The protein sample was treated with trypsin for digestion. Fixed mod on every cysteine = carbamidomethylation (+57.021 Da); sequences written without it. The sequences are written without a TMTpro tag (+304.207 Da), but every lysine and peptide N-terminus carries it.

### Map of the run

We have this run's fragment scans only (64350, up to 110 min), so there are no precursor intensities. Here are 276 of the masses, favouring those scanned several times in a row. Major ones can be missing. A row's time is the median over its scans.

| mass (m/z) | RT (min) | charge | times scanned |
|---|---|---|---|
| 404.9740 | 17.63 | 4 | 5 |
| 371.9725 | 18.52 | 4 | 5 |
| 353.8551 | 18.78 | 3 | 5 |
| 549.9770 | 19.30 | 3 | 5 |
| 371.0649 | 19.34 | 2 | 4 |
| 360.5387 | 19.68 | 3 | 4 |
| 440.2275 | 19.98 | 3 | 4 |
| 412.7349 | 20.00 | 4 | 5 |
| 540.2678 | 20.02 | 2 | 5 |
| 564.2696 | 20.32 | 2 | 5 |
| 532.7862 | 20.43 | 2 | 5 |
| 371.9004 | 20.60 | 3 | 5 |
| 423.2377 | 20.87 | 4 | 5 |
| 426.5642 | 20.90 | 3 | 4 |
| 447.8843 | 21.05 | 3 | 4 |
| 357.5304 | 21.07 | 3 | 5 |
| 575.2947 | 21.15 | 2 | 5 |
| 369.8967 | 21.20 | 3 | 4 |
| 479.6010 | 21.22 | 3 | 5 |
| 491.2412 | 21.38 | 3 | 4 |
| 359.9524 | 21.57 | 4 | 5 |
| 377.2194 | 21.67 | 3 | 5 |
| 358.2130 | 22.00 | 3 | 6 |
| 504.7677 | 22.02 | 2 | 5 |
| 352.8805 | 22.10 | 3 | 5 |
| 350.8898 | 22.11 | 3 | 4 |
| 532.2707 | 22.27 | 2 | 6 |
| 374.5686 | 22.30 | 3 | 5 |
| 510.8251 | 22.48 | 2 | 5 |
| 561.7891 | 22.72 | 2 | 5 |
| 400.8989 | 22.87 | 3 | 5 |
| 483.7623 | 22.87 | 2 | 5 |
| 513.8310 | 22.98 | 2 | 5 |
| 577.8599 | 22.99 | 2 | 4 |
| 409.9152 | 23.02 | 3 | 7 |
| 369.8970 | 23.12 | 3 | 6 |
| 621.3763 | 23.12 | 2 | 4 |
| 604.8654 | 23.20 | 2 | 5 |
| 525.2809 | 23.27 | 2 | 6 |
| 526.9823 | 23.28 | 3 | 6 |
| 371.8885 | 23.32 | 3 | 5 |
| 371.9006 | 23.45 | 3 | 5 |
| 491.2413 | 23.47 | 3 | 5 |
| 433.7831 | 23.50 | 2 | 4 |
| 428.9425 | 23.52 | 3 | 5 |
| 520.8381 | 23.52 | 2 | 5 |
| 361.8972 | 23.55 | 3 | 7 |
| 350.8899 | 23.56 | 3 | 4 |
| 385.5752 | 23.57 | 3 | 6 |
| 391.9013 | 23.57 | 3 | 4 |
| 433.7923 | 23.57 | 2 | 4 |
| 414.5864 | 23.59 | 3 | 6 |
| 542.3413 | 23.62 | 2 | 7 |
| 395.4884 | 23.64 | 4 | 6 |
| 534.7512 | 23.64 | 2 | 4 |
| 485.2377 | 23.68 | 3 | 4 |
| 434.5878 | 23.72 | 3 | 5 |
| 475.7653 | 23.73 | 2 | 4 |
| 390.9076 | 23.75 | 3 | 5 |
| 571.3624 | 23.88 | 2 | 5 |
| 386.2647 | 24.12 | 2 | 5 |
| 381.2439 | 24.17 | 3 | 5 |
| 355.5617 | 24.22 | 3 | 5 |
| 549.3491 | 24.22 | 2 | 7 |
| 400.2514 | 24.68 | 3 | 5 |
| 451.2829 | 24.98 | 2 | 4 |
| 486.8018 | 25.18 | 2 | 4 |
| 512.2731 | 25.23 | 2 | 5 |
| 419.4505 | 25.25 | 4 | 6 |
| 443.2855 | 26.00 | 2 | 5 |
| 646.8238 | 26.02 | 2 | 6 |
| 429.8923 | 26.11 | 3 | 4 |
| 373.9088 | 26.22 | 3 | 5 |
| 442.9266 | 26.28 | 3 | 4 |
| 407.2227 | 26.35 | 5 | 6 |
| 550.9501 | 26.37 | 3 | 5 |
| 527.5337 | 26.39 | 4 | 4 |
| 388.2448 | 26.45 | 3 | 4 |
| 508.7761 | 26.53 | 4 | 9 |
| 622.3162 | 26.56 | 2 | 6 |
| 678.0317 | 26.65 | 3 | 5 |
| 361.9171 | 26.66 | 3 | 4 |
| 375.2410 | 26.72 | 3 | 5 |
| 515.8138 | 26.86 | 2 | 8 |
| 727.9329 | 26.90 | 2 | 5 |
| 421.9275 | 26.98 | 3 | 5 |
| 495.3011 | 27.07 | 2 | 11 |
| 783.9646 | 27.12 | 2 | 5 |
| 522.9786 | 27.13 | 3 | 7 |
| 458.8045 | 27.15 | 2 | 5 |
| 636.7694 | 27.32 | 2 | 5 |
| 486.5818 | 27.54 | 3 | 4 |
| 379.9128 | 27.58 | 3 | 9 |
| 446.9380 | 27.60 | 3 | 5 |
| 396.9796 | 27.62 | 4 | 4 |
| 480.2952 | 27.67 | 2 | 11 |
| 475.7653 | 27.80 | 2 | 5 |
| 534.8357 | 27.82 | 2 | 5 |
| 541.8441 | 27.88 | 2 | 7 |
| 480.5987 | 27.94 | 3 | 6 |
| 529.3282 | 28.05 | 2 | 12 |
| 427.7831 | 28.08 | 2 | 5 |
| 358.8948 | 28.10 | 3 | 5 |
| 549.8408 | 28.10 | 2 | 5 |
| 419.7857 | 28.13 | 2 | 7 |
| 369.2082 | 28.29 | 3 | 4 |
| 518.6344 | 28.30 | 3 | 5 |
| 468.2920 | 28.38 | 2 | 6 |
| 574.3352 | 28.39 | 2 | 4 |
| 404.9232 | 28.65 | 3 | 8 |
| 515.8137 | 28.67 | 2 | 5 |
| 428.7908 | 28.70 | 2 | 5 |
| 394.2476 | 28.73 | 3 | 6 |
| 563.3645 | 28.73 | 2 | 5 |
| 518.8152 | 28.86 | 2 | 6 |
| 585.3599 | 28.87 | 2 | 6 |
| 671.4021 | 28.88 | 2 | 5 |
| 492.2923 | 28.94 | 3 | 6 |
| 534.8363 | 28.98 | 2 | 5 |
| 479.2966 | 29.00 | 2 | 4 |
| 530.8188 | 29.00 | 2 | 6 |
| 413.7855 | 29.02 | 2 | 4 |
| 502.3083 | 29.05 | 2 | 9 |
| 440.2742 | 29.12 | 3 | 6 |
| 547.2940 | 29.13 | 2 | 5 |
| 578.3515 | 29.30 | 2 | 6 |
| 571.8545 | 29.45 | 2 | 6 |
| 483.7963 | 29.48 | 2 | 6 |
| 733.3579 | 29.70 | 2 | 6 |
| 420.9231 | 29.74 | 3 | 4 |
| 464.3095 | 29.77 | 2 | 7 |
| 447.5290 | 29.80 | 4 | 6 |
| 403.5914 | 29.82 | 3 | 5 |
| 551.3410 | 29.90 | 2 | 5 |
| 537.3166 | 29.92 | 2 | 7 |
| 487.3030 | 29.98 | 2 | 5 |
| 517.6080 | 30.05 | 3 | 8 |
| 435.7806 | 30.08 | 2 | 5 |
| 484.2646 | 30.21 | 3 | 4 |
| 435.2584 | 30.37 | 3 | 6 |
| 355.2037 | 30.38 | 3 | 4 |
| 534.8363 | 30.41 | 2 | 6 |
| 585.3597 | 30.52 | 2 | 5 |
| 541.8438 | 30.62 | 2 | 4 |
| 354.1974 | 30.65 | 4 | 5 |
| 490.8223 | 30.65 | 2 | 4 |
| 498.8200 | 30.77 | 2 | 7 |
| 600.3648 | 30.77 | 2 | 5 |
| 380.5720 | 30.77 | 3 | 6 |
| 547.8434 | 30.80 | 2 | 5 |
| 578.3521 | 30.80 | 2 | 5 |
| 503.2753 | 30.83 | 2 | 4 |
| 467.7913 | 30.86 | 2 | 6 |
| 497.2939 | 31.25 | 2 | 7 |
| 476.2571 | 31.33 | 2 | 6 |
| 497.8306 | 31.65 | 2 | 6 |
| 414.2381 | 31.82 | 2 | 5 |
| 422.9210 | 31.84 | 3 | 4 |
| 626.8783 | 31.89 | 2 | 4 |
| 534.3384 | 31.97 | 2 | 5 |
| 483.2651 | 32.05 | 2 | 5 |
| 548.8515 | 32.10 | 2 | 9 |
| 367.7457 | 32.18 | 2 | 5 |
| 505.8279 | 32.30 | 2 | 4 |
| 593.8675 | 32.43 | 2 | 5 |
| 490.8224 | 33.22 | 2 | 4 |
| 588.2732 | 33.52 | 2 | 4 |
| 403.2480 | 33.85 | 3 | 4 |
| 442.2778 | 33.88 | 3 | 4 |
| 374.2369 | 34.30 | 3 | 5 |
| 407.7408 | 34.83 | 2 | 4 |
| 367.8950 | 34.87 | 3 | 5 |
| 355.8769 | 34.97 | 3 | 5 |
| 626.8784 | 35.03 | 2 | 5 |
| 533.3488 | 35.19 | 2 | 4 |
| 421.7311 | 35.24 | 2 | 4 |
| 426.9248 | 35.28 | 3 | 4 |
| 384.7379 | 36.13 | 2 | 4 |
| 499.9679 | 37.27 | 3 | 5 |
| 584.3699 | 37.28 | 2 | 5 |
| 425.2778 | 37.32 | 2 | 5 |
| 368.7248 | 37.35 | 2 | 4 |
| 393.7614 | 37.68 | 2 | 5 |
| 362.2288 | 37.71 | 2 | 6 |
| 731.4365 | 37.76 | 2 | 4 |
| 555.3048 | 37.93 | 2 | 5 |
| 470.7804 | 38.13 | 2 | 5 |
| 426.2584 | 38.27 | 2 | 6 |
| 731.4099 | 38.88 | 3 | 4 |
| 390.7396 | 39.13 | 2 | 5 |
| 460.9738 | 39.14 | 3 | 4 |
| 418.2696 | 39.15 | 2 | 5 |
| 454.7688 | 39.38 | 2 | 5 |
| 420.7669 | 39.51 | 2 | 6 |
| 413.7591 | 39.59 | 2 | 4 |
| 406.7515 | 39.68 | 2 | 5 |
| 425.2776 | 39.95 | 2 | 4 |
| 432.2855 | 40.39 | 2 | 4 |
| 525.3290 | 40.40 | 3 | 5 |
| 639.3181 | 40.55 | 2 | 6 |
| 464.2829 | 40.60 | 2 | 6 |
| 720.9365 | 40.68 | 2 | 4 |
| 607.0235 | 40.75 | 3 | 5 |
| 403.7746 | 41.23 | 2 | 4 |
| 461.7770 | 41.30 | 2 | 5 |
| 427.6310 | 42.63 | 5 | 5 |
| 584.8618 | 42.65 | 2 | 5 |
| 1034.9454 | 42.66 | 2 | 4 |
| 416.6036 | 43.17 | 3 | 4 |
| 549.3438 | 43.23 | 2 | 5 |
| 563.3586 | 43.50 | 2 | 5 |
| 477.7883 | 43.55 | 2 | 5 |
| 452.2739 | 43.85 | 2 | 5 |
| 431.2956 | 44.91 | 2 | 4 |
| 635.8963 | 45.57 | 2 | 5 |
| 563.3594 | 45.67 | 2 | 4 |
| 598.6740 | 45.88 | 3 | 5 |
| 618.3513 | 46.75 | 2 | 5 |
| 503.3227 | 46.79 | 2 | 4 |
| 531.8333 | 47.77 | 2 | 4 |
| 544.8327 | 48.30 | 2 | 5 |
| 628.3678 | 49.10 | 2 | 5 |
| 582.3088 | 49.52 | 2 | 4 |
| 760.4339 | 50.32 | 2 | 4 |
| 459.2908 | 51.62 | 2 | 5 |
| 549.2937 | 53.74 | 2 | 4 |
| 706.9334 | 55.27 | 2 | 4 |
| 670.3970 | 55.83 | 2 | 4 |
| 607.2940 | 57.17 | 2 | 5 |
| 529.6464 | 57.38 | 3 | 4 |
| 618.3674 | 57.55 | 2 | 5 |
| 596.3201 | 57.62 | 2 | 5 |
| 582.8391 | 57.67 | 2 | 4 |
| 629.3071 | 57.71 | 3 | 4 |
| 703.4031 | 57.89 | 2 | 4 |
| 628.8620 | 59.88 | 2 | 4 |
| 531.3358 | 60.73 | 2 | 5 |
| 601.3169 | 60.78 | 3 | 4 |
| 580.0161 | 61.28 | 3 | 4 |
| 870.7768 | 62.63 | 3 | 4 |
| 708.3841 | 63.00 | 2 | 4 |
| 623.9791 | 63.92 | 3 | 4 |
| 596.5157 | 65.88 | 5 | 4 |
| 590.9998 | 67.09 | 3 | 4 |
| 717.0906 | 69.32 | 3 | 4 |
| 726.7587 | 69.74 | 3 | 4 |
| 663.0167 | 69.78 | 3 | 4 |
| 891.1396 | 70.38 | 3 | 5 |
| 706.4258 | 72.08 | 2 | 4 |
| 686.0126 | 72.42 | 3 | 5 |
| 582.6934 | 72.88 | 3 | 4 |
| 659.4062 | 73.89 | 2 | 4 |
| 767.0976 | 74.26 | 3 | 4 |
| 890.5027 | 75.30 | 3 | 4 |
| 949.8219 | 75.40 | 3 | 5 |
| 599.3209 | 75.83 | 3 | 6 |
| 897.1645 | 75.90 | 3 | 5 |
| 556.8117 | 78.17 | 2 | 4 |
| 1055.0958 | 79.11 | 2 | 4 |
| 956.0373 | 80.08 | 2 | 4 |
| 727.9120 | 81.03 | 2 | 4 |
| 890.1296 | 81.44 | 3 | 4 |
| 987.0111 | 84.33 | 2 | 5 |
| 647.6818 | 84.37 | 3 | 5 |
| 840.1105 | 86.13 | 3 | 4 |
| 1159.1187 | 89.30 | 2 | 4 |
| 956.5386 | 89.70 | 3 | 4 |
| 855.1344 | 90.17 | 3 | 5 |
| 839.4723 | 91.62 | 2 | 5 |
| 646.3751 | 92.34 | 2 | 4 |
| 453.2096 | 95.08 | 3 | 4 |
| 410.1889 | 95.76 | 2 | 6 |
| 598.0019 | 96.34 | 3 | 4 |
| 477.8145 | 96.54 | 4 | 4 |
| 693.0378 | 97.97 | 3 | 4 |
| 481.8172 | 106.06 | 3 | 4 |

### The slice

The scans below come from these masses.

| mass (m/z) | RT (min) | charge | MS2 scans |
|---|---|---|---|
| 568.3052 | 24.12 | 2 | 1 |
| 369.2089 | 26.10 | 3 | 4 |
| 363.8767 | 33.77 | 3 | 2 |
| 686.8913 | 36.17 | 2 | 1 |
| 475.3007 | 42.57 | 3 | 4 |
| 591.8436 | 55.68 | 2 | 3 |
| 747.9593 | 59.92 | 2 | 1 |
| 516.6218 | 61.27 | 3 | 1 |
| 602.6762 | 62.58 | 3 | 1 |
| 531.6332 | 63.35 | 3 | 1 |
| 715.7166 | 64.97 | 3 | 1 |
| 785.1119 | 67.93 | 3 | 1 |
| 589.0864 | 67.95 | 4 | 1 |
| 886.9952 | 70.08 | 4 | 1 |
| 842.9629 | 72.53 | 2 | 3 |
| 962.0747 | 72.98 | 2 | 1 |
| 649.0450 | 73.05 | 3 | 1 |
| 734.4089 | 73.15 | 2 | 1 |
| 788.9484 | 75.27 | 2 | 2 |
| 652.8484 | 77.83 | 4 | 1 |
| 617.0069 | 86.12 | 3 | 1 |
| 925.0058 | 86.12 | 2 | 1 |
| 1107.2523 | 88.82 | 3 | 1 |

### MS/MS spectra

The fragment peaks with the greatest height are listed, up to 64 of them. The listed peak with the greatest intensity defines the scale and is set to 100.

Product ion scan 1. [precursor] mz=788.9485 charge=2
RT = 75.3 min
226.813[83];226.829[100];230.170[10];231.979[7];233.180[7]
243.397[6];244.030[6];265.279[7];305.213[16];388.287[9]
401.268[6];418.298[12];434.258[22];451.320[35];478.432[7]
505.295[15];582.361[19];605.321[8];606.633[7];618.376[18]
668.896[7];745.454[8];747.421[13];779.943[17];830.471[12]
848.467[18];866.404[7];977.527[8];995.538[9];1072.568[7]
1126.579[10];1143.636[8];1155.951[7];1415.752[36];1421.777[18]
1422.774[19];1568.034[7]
Peak assignments:
m/z 451.320: y1 +K
m/z 582.361: y2 +M
m/z 830.471: y4 +TF
m/z 1143.636: y7 +ALE
m/z 434.258: b1 +E
m/z 505.295: b2 +A
m/z 618.376: b3 +L
m/z 747.421: b4 +E
m/z 848.467: b5 +T
m/z 995.538: b6 +F
m/z 1126.579: b7 +M
m/z 977.527: b6-H2O
m/z 779.943: parent-H2O++
m/z 305.213: tag ion
ID: EALETFMK, probability 99%

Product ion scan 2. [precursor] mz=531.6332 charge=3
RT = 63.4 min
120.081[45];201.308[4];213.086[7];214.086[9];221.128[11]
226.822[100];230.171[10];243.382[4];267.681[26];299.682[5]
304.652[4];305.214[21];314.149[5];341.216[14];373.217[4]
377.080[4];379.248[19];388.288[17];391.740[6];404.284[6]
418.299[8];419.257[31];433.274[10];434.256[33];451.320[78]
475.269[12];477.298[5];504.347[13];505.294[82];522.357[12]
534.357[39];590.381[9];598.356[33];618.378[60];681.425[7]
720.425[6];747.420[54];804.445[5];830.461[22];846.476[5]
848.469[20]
Compared with scan 1, the neutral mass is about 16.00 Da heavier. The peaks in common include that scan's b1, b2, b3, b4, b5 and y1. Shifted by that mass: that scan's y2 to 598.356, y4 to 846.476.
Peak assignments:
m/z 451.320: y1 +K
m/z 598.356: y2 +M(ox)
m/z 299.682: y2++
m/z 373.217: y3++ +F
m/z 846.476: y4 +T
m/z 434.256: b1 +E
m/z 505.294: b2 +A
m/z 618.378: b3 +L
m/z 747.420: b4 +E
m/z 848.469: b5 +T
m/z 534.357: y2-CH4SO
m/z 267.681: y2-CH4SO++
m/z 681.425: y3-CH4SO
m/z 341.216: y3-CH4SO++
m/z 830.461: b5-H2O
m/z 477.298: a2
m/z 590.381: a3
m/z 120.081: immonium F
m/z 305.214: tag ion
ID: EALETFM(ox)K, probability 99%

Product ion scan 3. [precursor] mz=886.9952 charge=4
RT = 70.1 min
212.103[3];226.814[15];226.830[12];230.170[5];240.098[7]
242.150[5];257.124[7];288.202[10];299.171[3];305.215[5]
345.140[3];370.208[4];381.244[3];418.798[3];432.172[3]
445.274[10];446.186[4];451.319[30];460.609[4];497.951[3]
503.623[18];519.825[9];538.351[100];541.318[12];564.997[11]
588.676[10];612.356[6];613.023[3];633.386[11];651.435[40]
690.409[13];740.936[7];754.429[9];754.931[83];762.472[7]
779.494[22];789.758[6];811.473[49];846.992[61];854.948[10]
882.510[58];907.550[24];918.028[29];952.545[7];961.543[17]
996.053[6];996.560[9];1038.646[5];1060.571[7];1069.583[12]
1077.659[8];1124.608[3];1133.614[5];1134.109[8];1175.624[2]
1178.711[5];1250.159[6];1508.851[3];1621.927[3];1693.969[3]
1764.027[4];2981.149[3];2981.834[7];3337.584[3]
Peak assignments:
m/z 451.319: y1 +K
m/z 538.351: y2 +S
m/z 651.435: y3 +I
m/z 779.494: y4 +Q
m/z 907.550: y5 +Q
m/z 1077.659: y7 +GI
m/z 1178.711: y8 +T
m/z 418.798: b2++ +KV
m/z 1038.646: b4 +SD
m/z 519.825: b4++
m/z 633.386: b6++ +LN
m/z 690.409: b7++ +N
m/z 1508.851: b8 +E
m/z 754.931: b8++
m/z 1621.927: b9 +I
m/z 811.473: b9++
m/z 846.992: b10++ +A
m/z 1764.027: b11 +A
m/z 882.510: b11++
m/z 918.028: b12++ +A
m/z 961.543: b13++ +S
m/z 1069.583: b15++ +SE
m/z 1133.614: b16++ +Q
m/z 762.472: y4-NH3
m/z 381.244: y4-H2O++
m/z 445.274: y5-H2O++
m/z 952.545: b13-H2O++
m/z 996.053: b14-H2O++
m/z 1060.571: b15-H2O++
m/z 1124.608: b16-H2O++
m/z 1175.624: b17-NH3++
m/z 242.150: internal IQ
m/z 257.124: internal QQ
m/z 299.171: internal GIQ
m/z 345.140: internal SEQ
m/z 370.208: internal IQQ
m/z 432.172: internal SSEQ
m/z 446.186: internal SEQT
m/z 305.215: tag ion
m/z 996.560: b14-H2O++ iso1
m/z 1134.109: b16++ iso1
ID: KVSDLNNEIAAASSEQTTGIQQISK, probability 99%

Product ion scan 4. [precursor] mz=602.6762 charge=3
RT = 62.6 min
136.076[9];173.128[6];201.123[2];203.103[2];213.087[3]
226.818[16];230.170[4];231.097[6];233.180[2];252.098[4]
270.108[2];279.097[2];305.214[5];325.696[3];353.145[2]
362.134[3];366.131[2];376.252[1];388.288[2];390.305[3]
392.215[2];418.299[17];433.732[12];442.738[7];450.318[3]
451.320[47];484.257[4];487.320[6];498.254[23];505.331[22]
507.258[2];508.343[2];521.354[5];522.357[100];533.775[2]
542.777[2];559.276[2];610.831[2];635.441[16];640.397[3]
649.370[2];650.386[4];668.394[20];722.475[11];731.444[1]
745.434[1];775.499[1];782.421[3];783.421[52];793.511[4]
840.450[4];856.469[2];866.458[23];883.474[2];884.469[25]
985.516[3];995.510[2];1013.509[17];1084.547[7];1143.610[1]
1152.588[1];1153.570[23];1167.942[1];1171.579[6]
Peak assignments:
m/z 451.320: y1 +K
m/z 522.357: y2 +A
m/z 635.441: y3 +I
m/z 722.475: y4 +S
m/z 793.511: y5 +A
m/z 418.299: b1 +L
m/z 505.331: b2 +S
m/z 668.394: b3 +Y
m/z 783.421: b4 +D
m/z 884.469: b5 +T
m/z 1013.509: b6 +E
m/z 1084.547: b7 +A
m/z 1171.579: b8 +S
m/z 775.499: y5-H2O
m/z 487.320: b2-H2O
m/z 650.386: b3-H2O
m/z 866.458: b5-H2O
m/z 1153.570: b8-H2O
m/z 390.305: a1
m/z 640.397: a3
m/z 856.469: a5
m/z 985.516: a6
m/z 173.128: internal SI-CO
m/z 201.123: internal SI
m/z 203.103: internal TE-CO
m/z 213.087: internal TE-H2O
m/z 231.097: internal TE
m/z 279.097: internal YD
m/z 366.131: internal SYD
m/z 136.076: immonium Y
m/z 305.214: tag ion
ID: LSYDTEASIAK, probability 99%

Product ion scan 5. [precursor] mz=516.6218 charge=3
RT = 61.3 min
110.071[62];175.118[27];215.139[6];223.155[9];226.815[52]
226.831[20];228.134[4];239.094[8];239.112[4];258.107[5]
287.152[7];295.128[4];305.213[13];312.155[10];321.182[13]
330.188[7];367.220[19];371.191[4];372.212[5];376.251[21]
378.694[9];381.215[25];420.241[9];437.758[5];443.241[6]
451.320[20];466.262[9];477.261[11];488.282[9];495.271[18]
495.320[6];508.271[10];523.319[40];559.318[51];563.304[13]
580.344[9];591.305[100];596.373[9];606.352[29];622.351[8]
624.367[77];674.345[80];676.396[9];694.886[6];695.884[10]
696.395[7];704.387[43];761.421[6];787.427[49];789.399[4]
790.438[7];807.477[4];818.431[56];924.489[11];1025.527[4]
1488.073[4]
Peak assignments:
m/z 175.118: y1 +R
m/z 488.282: y4 +ALE
m/z 559.318: y5 +A
m/z 674.345: y6 +D
m/z 787.427: y7 +I
m/z 924.489: y8 +H
m/z 1025.527: y9 +T
m/z 376.251: b1 +A
m/z 523.319: b2 +F
m/z 624.367: b3 +T
m/z 761.421: b4 +H
m/z 381.215: b4++
m/z 437.758: b5++ +I
m/z 495.271: b6++ +D
m/z 606.352: b3-H2O
m/z 372.212: b4-H2O++
m/z 495.320: a2
m/z 596.373: a3
m/z 239.112: internal TH
m/z 258.107: internal DAA
m/z 371.191: internal IDAA
m/z 110.071: immonium H
m/z 305.213: tag ion
ID: AFTHIDAALER, probability 99%

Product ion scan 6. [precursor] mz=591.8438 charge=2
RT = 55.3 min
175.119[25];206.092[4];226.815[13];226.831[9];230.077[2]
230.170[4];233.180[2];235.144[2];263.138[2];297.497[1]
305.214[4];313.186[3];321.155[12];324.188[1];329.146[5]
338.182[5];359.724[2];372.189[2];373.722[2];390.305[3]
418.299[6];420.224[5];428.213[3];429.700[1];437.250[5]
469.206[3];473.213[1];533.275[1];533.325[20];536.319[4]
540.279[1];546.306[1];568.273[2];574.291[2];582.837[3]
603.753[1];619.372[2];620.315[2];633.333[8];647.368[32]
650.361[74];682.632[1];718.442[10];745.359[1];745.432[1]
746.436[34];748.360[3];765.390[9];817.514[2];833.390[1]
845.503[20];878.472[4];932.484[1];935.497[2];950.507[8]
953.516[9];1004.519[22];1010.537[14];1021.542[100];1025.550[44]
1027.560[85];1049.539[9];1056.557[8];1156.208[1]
Peak assignments:
m/z 175.119: y1 +R
m/z 338.182: y2 +Y
m/z 437.250: y3 +V
m/z 536.319: y4 +V
m/z 650.361: y5 +N
m/z 765.390: y6 +D
m/z 418.299: b1 +L
m/z 533.325: b2 +D
m/z 647.368: b3 +N
m/z 746.436: b4 +V
m/z 845.503: b5 +V
m/z 321.155: y2-NH3
m/z 420.224: y3-NH3
m/z 633.333: y5-NH3
m/z 748.360: y6-NH3
m/z 390.305: a1
m/z 619.372: a3
m/z 718.442: a4
m/z 817.514: a5
m/z 582.837: parent-H2O++
m/z 230.077: internal DN
m/z 235.144: internal VY-CO
m/z 263.138: internal VY
m/z 313.186: internal NVV
m/z 329.146: internal DNV
m/z 428.213: internal DNVV
m/z 305.214: tag ion
ID: LDNVVYR, probability 99%

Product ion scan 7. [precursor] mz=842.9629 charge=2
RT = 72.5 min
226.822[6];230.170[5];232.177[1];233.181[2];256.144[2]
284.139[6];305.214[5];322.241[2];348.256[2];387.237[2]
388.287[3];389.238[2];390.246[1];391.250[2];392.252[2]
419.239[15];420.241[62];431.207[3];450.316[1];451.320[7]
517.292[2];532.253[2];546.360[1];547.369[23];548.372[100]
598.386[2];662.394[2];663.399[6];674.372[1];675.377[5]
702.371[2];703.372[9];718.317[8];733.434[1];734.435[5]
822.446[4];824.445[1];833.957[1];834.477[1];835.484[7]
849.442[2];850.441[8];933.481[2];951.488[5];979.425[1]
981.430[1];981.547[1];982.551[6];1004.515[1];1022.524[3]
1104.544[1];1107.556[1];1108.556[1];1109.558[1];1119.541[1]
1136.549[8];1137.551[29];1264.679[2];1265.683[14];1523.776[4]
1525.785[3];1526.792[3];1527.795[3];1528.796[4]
Peak assignments:
m/z 451.320: y1 +K
m/z 548.372: y2 +P
m/z 663.399: y3 +D
m/z 734.435: y4 +A
m/z 835.484: y5 +T
m/z 982.551: y6 +F
m/z 1265.683: y8 +PW
m/z 420.241: b1 +D
m/z 517.292: b2 +P
m/z 703.372: b3 +W
m/z 850.441: b4 +F
m/z 951.488: b5 +T
m/z 1022.524: b6 +A
m/z 1137.551: b7 +D
m/z 933.481: b5-H2O
m/z 1004.515: b6-H2O
m/z 1119.541: b7-H2O
m/z 675.377: a3
m/z 822.446: a4
m/z 1109.558: a7
m/z 833.957: parent-H2O++
m/z 256.144: internal PW-CO
m/z 284.139: internal PW
m/z 431.207: internal PWF
m/z 532.253: internal PWFT
m/z 718.317: internal PWFTAD
m/z 305.214: tag ion
ID: DPWFTADPK, probability 99%

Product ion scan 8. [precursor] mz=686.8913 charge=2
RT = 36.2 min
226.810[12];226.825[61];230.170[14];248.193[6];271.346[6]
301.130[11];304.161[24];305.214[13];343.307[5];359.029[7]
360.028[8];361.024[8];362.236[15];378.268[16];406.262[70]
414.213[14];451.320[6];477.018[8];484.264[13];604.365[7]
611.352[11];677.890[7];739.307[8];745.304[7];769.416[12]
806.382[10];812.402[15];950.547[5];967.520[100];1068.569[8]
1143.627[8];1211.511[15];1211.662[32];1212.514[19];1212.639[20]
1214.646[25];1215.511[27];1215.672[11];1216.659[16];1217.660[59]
Peak assignments:
m/z 451.320: y1 +K
m/z 611.352: y2 +C
m/z 769.416: y4 +GT
m/z 967.520: y6 +PT
m/z 484.264: y6++
m/z 406.262: b1 +T
m/z 604.365: b3 +PT
m/z 378.268: a1
m/z 677.890: parent-H2O++
m/z 305.214: tag ion
ID: TPTGTCK, probability 30%

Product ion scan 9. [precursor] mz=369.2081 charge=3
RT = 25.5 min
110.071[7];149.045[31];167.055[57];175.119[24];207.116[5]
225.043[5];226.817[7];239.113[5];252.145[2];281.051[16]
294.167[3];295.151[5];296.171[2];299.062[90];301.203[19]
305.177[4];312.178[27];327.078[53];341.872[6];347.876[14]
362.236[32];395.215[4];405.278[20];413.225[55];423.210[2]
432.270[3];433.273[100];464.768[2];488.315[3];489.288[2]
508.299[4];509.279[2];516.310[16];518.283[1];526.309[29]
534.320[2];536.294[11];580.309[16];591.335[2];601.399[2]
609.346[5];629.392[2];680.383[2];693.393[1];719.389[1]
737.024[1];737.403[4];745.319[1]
Peak assignments:
m/z 175.119: y1 +R
m/z 312.178: y2 +H
m/z 413.225: y3 +T
m/z 207.116: y3++
m/z 526.309: y4 +L
m/z 362.236: b1 +G
m/z 433.273: b2 +A
m/z 580.309: b3 +M(ox)
m/z 693.393: b4 +L
m/z 294.167: y2-H2O
m/z 295.151: y2-NH3
m/z 395.215: y3-H2O
m/z 508.299: y4-H2O
m/z 509.279: y4-NH3
m/z 609.346: y5-CH4SO
m/z 680.383: y6-CH4SO
m/z 516.310: b3-CH4SO
m/z 629.392: b4-CH4SO
m/z 405.278: a2
m/z 347.876: parent-CH4SO+++
m/z 239.113: internal TH
m/z 110.071: immonium H
ID: GAM(ox)LTHR, probability 99%

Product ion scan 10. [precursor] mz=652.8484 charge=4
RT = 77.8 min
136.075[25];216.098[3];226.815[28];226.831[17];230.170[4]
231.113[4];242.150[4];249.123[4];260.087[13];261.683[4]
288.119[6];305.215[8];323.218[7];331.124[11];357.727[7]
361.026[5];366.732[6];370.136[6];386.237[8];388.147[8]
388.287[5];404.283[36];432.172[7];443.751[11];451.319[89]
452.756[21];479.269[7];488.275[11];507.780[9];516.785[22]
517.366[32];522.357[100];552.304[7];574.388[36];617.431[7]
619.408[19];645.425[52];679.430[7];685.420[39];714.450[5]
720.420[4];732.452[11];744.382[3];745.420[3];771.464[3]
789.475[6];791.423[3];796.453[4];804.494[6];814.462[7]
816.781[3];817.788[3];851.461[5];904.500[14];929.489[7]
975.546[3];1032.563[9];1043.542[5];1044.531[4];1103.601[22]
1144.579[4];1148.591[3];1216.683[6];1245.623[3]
Peak assignments:
m/z 451.319: y1 +K
m/z 522.357: y2 +A
m/z 261.683: y2++
m/z 685.420: y3 +Y
m/z 814.462: y4 +E
m/z 929.489: y5 +D
m/z 1144.579: y7 +TN
m/z 1245.623: y8 +T
m/z 404.283: b1 +V
m/z 517.366: b2 +L
m/z 574.388: b3 +G
m/z 645.425: b4 +A
m/z 732.452: b5 +S
m/z 789.475: b6 +G
m/z 904.500: b7 +D
m/z 975.546: b8 +A
m/z 1032.563: b9 +G
m/z 1103.601: b10 +A
m/z 1216.683: b11 +I
m/z 796.453: y4-H2O
m/z 744.382: y10-H2O++
m/z 714.450: b5-H2O
m/z 771.464: b6-H2O
m/z 617.431: a4
m/z 216.098: internal TN
m/z 231.113: internal FT-H2O
m/z 242.150: internal LGA
m/z 249.123: internal FT
m/z 260.087: internal SGD
m/z 331.124: internal TND
m/z 432.172: internal TTND
m/z 136.075: immonium Y
m/z 305.215: tag ion
ID: VLGASGDAGAIFTTNDEYAK, probability 99%

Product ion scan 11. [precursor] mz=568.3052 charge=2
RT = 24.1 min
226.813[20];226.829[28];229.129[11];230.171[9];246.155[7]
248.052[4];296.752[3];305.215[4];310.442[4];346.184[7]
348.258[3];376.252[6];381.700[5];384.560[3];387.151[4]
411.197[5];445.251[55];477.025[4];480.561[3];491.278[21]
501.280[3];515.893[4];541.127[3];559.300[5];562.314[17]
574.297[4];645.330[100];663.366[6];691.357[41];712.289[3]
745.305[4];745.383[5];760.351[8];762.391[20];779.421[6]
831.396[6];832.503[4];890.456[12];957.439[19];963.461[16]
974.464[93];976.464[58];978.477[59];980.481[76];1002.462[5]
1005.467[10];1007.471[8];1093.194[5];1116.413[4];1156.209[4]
Peak assignments:
m/z 246.155: y2 +AR
m/z 445.251: y4 +AQ
m/z 574.297: y5 +E
m/z 645.330: y6 +A
m/z 760.351: y7 +D
m/z 376.252: b1 +A
m/z 491.278: b2 +D
m/z 562.314: b3 +A
m/z 691.357: b4 +E
m/z 762.391: b5 +A
m/z 890.456: b6 +Q
m/z 229.129: y2-NH3
m/z 348.258: a1
m/z 663.366: a4
m/z 559.300: parent-H2O++
m/z 387.151: internal DAEA
m/z 305.215: tag ion
ID: ADAEAQAR, probability 99%

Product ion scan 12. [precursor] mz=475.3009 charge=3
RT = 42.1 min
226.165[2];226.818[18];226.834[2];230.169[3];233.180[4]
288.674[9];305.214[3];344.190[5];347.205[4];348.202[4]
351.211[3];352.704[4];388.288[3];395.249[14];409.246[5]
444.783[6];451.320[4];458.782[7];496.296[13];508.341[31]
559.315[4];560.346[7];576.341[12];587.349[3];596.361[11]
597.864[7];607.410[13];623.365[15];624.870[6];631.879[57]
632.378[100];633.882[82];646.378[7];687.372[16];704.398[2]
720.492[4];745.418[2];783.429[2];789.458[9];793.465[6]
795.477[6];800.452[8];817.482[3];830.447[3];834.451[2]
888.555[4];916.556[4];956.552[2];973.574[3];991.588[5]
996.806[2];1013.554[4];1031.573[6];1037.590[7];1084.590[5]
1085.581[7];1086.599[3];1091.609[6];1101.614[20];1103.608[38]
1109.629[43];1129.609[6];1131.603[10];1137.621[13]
Peak assignments:
m/z 451.320: y1 +K
m/z 226.165: y1++
m/z 508.341: y2 +G
m/z 607.410: y3 +V
m/z 720.492: y4 +L
m/z 576.341: b2 +RD
m/z 288.674: b2++
m/z 704.398: b3 +Q
m/z 352.704: b3++
m/z 817.482: b4 +L
m/z 409.246: b4++
m/z 916.556: b5 +V
m/z 458.782: b5++
m/z 973.574: b6 +G
m/z 559.315: b2-NH3
m/z 687.372: b3-NH3
m/z 344.190: b3-NH3++
m/z 800.452: b4-NH3
m/z 956.552: b6-NH3
m/z 888.555: a5
m/z 305.214: tag ion
ID: RDQLVGK, probability 99%

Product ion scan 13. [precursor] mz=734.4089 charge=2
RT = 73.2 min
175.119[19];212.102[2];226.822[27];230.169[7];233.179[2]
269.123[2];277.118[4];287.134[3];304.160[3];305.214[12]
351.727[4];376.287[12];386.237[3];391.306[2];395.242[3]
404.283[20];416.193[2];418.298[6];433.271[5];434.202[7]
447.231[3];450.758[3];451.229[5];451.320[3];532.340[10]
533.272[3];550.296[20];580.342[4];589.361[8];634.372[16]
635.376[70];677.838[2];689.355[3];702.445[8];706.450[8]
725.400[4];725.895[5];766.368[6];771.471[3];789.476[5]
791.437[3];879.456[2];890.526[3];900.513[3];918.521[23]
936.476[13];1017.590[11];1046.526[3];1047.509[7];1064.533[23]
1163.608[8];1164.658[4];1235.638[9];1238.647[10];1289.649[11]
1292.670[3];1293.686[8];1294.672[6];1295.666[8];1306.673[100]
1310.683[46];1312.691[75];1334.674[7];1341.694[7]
Peak assignments:
m/z 175.119: y1 +R
m/z 304.160: y2 +E
m/z 451.229: y3 +F
m/z 550.296: y4 +V
m/z 766.368: y6 +SE
m/z 879.456: y7 +L
m/z 936.476: y8 +G
m/z 1064.533: y9 +Q
m/z 404.283: b1 +V
m/z 532.340: b2 +Q
m/z 589.361: b3 +G
m/z 702.445: b4 +L
m/z 789.476: b5 +S
m/z 918.521: b6 +E
m/z 1017.590: b7 +V
m/z 1164.658: b8 +F
m/z 287.134: y2-NH3
m/z 434.202: y3-NH3
m/z 533.272: y4-NH3
m/z 1046.526: y9-H2O
m/z 1047.509: y9-NH3
m/z 771.471: b5-H2O
m/z 900.513: b6-H2O
m/z 376.287: a1
m/z 890.526: a6
m/z 725.400: parent-H2O++
m/z 725.895: parent-NH3++
m/z 305.214: tag ion
ID: VQGLSEVFER, probability 99%

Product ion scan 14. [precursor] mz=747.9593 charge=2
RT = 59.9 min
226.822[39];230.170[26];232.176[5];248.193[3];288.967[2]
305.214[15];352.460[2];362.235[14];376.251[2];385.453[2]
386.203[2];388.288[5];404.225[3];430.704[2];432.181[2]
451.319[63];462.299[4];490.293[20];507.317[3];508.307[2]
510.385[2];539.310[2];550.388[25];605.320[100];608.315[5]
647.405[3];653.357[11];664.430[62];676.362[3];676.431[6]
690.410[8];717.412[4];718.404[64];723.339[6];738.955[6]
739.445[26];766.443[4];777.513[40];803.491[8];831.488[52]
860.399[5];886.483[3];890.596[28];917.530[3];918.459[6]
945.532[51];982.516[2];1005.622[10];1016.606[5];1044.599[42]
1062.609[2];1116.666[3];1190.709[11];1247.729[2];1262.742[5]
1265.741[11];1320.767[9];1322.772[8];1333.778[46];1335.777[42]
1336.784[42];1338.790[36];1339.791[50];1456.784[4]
Peak assignments:
m/z 451.319: y1 +K
m/z 550.388: y2 +V
m/z 664.430: y3 +N
m/z 777.513: y4 +I
m/z 890.596: y5 +I
m/z 1005.622: y6 +D
m/z 362.235: b1 +G
m/z 490.293: b2 +Q
m/z 605.320: b3 +D
m/z 718.404: b4 +I
m/z 831.488: b5 +I
m/z 945.532: b6 +N
m/z 1044.599: b7 +V
m/z 647.405: y3-NH3
m/z 1116.666: y7-NH3
m/z 462.299: a2
m/z 690.410: a4
m/z 803.491: a5
m/z 917.530: a6
m/z 1016.606: a7
m/z 738.955: parent-H2O++
m/z 739.445: parent-NH3++
m/z 305.214: tag ion
ID: GQDIINVK, probability 99%

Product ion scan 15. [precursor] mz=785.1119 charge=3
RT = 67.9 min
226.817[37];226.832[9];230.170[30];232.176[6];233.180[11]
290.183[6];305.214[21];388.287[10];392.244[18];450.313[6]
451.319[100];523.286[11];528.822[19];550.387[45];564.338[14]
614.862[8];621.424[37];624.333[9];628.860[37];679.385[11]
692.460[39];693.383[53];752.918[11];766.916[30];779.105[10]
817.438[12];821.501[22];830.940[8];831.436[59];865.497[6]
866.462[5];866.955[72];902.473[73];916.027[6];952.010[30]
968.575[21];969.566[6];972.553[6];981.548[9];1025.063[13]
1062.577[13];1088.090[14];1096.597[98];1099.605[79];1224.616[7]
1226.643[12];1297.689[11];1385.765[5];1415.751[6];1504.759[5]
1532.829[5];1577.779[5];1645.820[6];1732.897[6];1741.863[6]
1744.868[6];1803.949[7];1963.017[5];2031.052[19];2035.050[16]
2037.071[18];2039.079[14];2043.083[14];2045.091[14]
Peak assignments:
m/z 451.319: y1 +K
m/z 550.387: y2 +V
m/z 621.424: y3 +A
m/z 692.460: y4 +A
m/z 821.501: y5 +E
m/z 968.575: y6 +F
m/z 1226.643: y8 +EE
m/z 1297.689: y9 +A
m/z 865.497: y10++ +K
m/z 916.027: y11++ +T
m/z 981.548: y12++ +M
m/z 392.244: b1 +S
m/z 523.286: b2 +M
m/z 624.333: b3 +T
m/z 528.822: b4++ +K
m/z 564.338: b5++ +A
m/z 628.860: b6++ +E
m/z 1385.765: b7 +E
m/z 693.383: b7++
m/z 1532.829: b8 +F
m/z 766.916: b8++
m/z 831.436: b9++ +E
m/z 1732.897: b10 +A
m/z 866.955: b10++
m/z 1803.949: b11 +A
m/z 902.473: b11++
m/z 952.010: b12++ +V
m/z 972.553: y12-H2O++
m/z 779.105: parent-H2O+++
m/z 305.214: tag ion
ID: SMTKAEEFEAAVK, probability 99%

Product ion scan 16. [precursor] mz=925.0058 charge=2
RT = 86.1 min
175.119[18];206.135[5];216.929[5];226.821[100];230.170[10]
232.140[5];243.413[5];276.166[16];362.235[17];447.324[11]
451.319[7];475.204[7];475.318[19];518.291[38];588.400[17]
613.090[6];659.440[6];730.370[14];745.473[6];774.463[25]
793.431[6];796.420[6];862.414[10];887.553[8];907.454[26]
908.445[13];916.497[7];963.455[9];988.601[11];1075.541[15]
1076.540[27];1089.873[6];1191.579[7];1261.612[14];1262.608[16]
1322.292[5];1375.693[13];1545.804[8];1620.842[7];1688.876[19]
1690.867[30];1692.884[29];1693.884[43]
Peak assignments:
m/z 175.119: y1 +R
m/z 276.166: y2 +T
m/z 518.291: y4 +LE
m/z 730.370: y6 +PD
m/z 1075.541: y9 +ITM
m/z 1261.612: y11 +AD
m/z 362.235: b1 +G
m/z 475.318: b2 +L
m/z 588.400: b3 +I
m/z 659.440: b4 +A
m/z 774.463: b5 +D
m/z 887.553: b6 +I
m/z 988.601: b7 +T
m/z 447.324: a2
m/z 916.497: parent-NH3++
m/z 1262.608: y11 iso1
ID: GLIADITMPDLETR, probability 99%

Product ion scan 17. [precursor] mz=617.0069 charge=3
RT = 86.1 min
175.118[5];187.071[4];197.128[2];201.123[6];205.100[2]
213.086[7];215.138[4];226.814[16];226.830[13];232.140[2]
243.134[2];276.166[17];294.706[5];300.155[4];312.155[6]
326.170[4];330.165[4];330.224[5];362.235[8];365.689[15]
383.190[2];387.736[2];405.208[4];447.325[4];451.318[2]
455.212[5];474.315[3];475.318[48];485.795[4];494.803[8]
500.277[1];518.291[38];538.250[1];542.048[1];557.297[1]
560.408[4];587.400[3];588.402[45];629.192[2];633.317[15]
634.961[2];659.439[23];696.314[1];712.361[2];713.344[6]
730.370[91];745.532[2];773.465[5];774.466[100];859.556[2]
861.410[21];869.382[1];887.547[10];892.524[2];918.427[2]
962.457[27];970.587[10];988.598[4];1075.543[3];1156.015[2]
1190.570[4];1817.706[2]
Same neutral mass as scan 16, at another charge and at about the same time. Shared peaks include scan 16's b5, b6, b7, y1, y2, y4, y6 and y9.
Peak assignments:
m/z 175.118: y1 +R
m/z 276.166: y2 +T
m/z 405.208: y3 +E
m/z 518.291: y4 +L
m/z 633.317: y5 +D
m/z 730.370: y6 +P
m/z 365.689: y6++
m/z 861.410: y7 +M
m/z 962.457: y8 +T
m/z 1075.543: y9 +I
m/z 1190.570: y10 +D
m/z 362.235: b1 +G
m/z 475.318: b2 +L
m/z 588.402: b3 +I
m/z 659.439: b4 +A
m/z 774.466: b5 +D
m/z 887.547: b6 +I
m/z 988.598: b7 +T
m/z 500.277: y4-H2O
m/z 712.361: y6-H2O
m/z 713.344: y6-NH3
m/z 970.587: b7-H2O
m/z 447.325: a2
m/z 560.408: a3
m/z 859.556: a6
m/z 187.071: internal AD
m/z 197.128: internal IT-H2O
m/z 213.086: internal PD
m/z 215.138: internal IT
m/z 243.134: internal LE
m/z 300.155: internal IAD
m/z 312.155: internal DIT-H2O
m/z 326.170: internal PDL
m/z 330.165: internal DIT
m/z 455.212: internal PDLE
ID: GLIADITMPDLETR, probability 99%

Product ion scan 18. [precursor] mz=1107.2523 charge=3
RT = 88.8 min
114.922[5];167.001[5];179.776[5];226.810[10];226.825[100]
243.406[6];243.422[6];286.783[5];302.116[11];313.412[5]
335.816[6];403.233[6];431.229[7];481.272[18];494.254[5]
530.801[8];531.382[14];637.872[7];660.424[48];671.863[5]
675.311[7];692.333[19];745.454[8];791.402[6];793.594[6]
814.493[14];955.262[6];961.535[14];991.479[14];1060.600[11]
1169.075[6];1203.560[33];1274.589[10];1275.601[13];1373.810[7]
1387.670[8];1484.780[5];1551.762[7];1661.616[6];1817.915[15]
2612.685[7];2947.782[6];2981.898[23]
Peak assignments:
m/z 692.333: y5
m/z 791.402: y6 +V
m/z 991.479: y8 +AE
m/z 1203.560: y10 +PD
m/z 1274.589: y11 +A
m/z 1387.670: y12 +I
m/z 1817.915: y16
m/z 531.382: b2 +IL
m/z 660.424: b3 +E
m/z 814.493: b5 +PG
m/z 961.535: b6 +M(ox)
m/z 1060.600: b7 +V
m/z 1373.810: b10 +LTV
m/z 675.311: y5-NH3
m/z 302.116: internal PGM(ox)
m/z 431.229: internal PGLY
m/z 1275.601: y11 iso1
ID: ILEPGM(ox)VLTVEPGLYIAPDAEVPEQYR, probability 99%

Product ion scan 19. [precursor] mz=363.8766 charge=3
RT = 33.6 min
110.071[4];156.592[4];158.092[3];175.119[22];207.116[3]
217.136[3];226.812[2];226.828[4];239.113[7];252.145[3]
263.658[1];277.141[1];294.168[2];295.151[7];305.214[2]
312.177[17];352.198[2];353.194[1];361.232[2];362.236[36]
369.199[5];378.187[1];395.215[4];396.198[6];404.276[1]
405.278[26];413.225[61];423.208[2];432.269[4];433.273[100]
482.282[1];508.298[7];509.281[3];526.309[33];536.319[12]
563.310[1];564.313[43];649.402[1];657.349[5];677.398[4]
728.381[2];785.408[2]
Relative to scan 9, this peptide measures about 15.99 Da lighter. Recurring here: scan 9's b1, b2, y1, y2, y3, y3++ and y4. Moved by the same mass: scan 9's b3 to 564.313, b4 to 677.398.
Peak assignments:
m/z 175.119: y1 +R
m/z 312.177: y2 +H
m/z 156.592: y2++
m/z 413.225: y3 +T
m/z 207.116: y3++
m/z 526.309: y4 +L
m/z 263.658: y4++
m/z 657.349: y5 +M
m/z 728.381: y6 +A
m/z 362.236: b1 +G
m/z 433.273: b2 +A
m/z 564.313: b3 +M
m/z 677.398: b4 +L
m/z 158.092: y1-NH3
m/z 294.168: y2-H2O
m/z 295.151: y2-NH3
m/z 395.215: y3-H2O
m/z 396.198: y3-NH3
m/z 508.298: y4-H2O
m/z 509.281: y4-NH3
m/z 405.278: a2
m/z 536.319: a3
m/z 649.402: a4
m/z 239.113: internal TH
m/z 352.198: internal LTH
m/z 110.071: immonium H
m/z 305.214: tag ion
ID: GAMLTHR, probability 99%

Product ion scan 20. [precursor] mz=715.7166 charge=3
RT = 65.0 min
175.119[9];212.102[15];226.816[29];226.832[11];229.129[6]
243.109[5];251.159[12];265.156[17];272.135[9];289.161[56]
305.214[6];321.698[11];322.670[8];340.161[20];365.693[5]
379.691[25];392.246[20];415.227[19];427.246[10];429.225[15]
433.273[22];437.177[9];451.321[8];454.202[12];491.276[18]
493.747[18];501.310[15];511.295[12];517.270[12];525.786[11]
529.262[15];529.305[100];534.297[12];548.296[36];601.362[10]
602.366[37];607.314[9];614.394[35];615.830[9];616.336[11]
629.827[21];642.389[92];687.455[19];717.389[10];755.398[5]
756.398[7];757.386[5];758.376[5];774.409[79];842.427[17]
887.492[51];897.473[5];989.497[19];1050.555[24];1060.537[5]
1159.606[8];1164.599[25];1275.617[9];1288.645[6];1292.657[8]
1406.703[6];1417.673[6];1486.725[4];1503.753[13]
Peak assignments:
m/z 175.119: y1 +R
m/z 289.161: y2 +N
m/z 517.270: y4 +LD
m/z 616.336: y5 +V
m/z 717.389: y6 +T
m/z 774.409: y7 +G
m/z 887.492: y8 +L
m/z 1050.555: y9 +Y
m/z 525.786: y9++
m/z 1164.599: y10 +N
m/z 1292.657: y11 +Q
m/z 1406.703: y12 +N
m/z 1503.753: y13 +P
m/z 392.246: b1 +S
m/z 529.305: b2 +H
m/z 265.156: b2++
m/z 642.389: b3 +L
m/z 321.698: b3++
m/z 427.246: b5++ +PN
m/z 491.276: b6++ +Q
m/z 548.296: b7++ +N
m/z 629.827: b8++ +Y
m/z 272.135: y2-NH3
m/z 756.398: y7-H2O
m/z 757.386: y7-NH3
m/z 1486.725: y13-NH3
m/z 511.295: b2-H2O
m/z 501.310: a2
m/z 614.394: a3
m/z 212.102: internal PN
m/z 243.109: internal NQ
m/z 340.161: internal PNQ
m/z 454.202: internal PNQN
m/z 305.214: tag ion
ID: SHLPNQNYLGTVLDNR, probability 99%
Likely interfering peptide: HSDNVEAVFSMAQIHR/3 at m/z 715.70, with y6 755.398, b4 758.376, y7 842.427, y8 989.497, y10 1159.606, y11 1288.645

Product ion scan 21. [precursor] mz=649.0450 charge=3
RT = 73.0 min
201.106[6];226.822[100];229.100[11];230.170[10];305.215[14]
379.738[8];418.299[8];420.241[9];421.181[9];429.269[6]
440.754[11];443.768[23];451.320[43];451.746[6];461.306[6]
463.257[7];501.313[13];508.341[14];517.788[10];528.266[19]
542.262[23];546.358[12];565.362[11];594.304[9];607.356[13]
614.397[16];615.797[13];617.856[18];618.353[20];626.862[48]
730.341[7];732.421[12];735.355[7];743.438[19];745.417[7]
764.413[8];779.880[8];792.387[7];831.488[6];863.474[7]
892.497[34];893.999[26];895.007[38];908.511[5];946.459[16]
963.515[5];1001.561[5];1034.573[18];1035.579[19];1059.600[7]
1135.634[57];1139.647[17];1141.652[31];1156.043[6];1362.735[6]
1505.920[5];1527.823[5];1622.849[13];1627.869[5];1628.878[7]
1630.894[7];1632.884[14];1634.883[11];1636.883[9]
Peak assignments: none made
ID: none found

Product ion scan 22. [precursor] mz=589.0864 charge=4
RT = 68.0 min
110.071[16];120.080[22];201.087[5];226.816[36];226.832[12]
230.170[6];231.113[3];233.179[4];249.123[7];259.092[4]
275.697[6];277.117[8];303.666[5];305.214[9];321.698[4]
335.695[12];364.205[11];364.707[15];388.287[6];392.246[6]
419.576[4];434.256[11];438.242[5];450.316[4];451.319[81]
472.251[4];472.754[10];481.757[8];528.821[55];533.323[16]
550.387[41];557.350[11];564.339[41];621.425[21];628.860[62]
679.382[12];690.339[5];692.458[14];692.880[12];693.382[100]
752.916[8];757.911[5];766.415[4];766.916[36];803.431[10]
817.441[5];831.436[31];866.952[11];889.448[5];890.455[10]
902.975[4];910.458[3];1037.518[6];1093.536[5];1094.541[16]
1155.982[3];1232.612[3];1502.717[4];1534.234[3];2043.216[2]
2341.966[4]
The same neutral mass as scan 15, in a different charge state and at about the same time. Recurring here: scan 15's b7++, b8++, b9++, b10++, y1, y2, y3 and y4.
Peak assignments:
m/z 451.319: y1 +K
m/z 550.387: y2 +V
m/z 275.697: y2++
m/z 621.425: y3 +A
m/z 692.458: y4 +A
m/z 392.246: b1 +S
m/z 528.821: b4++ +MTK
m/z 564.339: b5++ +A
m/z 628.860: b6++ +E
m/z 693.382: b7++ +E
m/z 766.916: b8++ +F
m/z 831.436: b9++ +E
m/z 866.952: b10++ +A
m/z 757.911: b8-H2O++
m/z 201.087: internal AE
m/z 249.123: internal EF-CO
m/z 259.092: internal EE
m/z 277.117: internal EF
m/z 120.080: immonium F
m/z 305.214: tag ion
ID: SMTKAEEFEAAVK, probability 99%

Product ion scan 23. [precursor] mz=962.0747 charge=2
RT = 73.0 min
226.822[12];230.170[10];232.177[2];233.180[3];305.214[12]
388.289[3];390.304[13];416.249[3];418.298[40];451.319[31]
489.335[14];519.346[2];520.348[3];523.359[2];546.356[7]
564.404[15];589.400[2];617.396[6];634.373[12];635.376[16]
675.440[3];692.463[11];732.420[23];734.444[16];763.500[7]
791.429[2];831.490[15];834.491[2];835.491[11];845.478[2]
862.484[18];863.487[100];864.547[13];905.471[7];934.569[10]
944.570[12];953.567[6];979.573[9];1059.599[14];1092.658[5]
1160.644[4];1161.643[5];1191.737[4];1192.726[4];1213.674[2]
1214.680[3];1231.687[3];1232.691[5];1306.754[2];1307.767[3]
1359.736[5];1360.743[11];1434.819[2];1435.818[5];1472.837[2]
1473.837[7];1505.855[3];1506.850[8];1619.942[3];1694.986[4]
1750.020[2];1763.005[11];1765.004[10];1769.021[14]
Peak assignments:
m/z 451.319: y1 +K
m/z 564.404: y2 +I
m/z 692.463: y3 +Q
m/z 763.500: y4 +A
m/z 864.547: y5 +T
m/z 979.573: y6 +D
m/z 1092.658: y7 +I
m/z 1306.754: y9 +DV
m/z 1434.819: y11 +GA
m/z 1505.855: y12 +A
m/z 418.298: b1 +L
m/z 489.335: b2 +A
m/z 546.356: b3 +G
m/z 617.396: b4 +A
m/z 732.420: b5 +D
m/z 831.490: b6 +V
m/z 944.570: b7 +I
m/z 1059.599: b8 +D
m/z 1160.644: b9 +T
m/z 1231.687: b10 +A
m/z 1359.736: b11 +Q
m/z 1472.837: b12 +I
m/z 675.440: y3-NH3
m/z 1213.674: b10-H2O
m/z 390.304: a1
m/z 589.400: a4
m/z 953.567: parent-NH3++
m/z 305.214: tag ion
m/z 1161.643: b9 iso1
m/z 1214.680: b10-H2O iso1
m/z 1307.767: y9 iso1
ID: LAGADVIDTAQIK, probability 99%

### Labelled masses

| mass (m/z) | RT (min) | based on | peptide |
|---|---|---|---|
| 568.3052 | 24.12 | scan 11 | ADAEAQAR |
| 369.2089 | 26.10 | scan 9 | GAM(ox)LTHR |
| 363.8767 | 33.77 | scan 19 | GAMLTHR |
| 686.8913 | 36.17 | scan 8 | TPTGTCK (only a guess) |
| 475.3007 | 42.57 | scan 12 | RDQLVGK |
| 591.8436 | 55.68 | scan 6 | LDNVVYR |
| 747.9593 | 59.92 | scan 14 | GQDIINVK |
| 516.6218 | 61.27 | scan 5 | AFTHIDAALER |
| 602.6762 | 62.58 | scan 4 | LSYDTEASIAK |
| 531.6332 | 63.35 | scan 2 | EALETFM(ox)K |
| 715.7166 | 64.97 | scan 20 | SHLPNQNYLGTVLDNR |
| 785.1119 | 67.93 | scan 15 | SMTKAEEFEAAVK |
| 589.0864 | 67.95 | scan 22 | SMTKAEEFEAAVK |
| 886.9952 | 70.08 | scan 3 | KVSDLNNEIAAASSEQTTGIQQISK |
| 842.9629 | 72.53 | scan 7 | DPWFTADPK |
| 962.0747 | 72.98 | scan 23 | LAGADVIDTAQIK |
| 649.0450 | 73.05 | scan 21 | not assigned |
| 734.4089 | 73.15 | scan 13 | VQGLSEVFER |
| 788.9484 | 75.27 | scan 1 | EALETFMK |
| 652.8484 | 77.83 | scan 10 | VLGASGDAGAIFTTNDEYAK |
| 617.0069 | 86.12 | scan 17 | GLIADITMPDLETR |
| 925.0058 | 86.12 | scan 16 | GLIADITMPDLETR |
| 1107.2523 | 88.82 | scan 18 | ILEPGM(ox)VLTVEPGLYIAPDAEVPEQYR |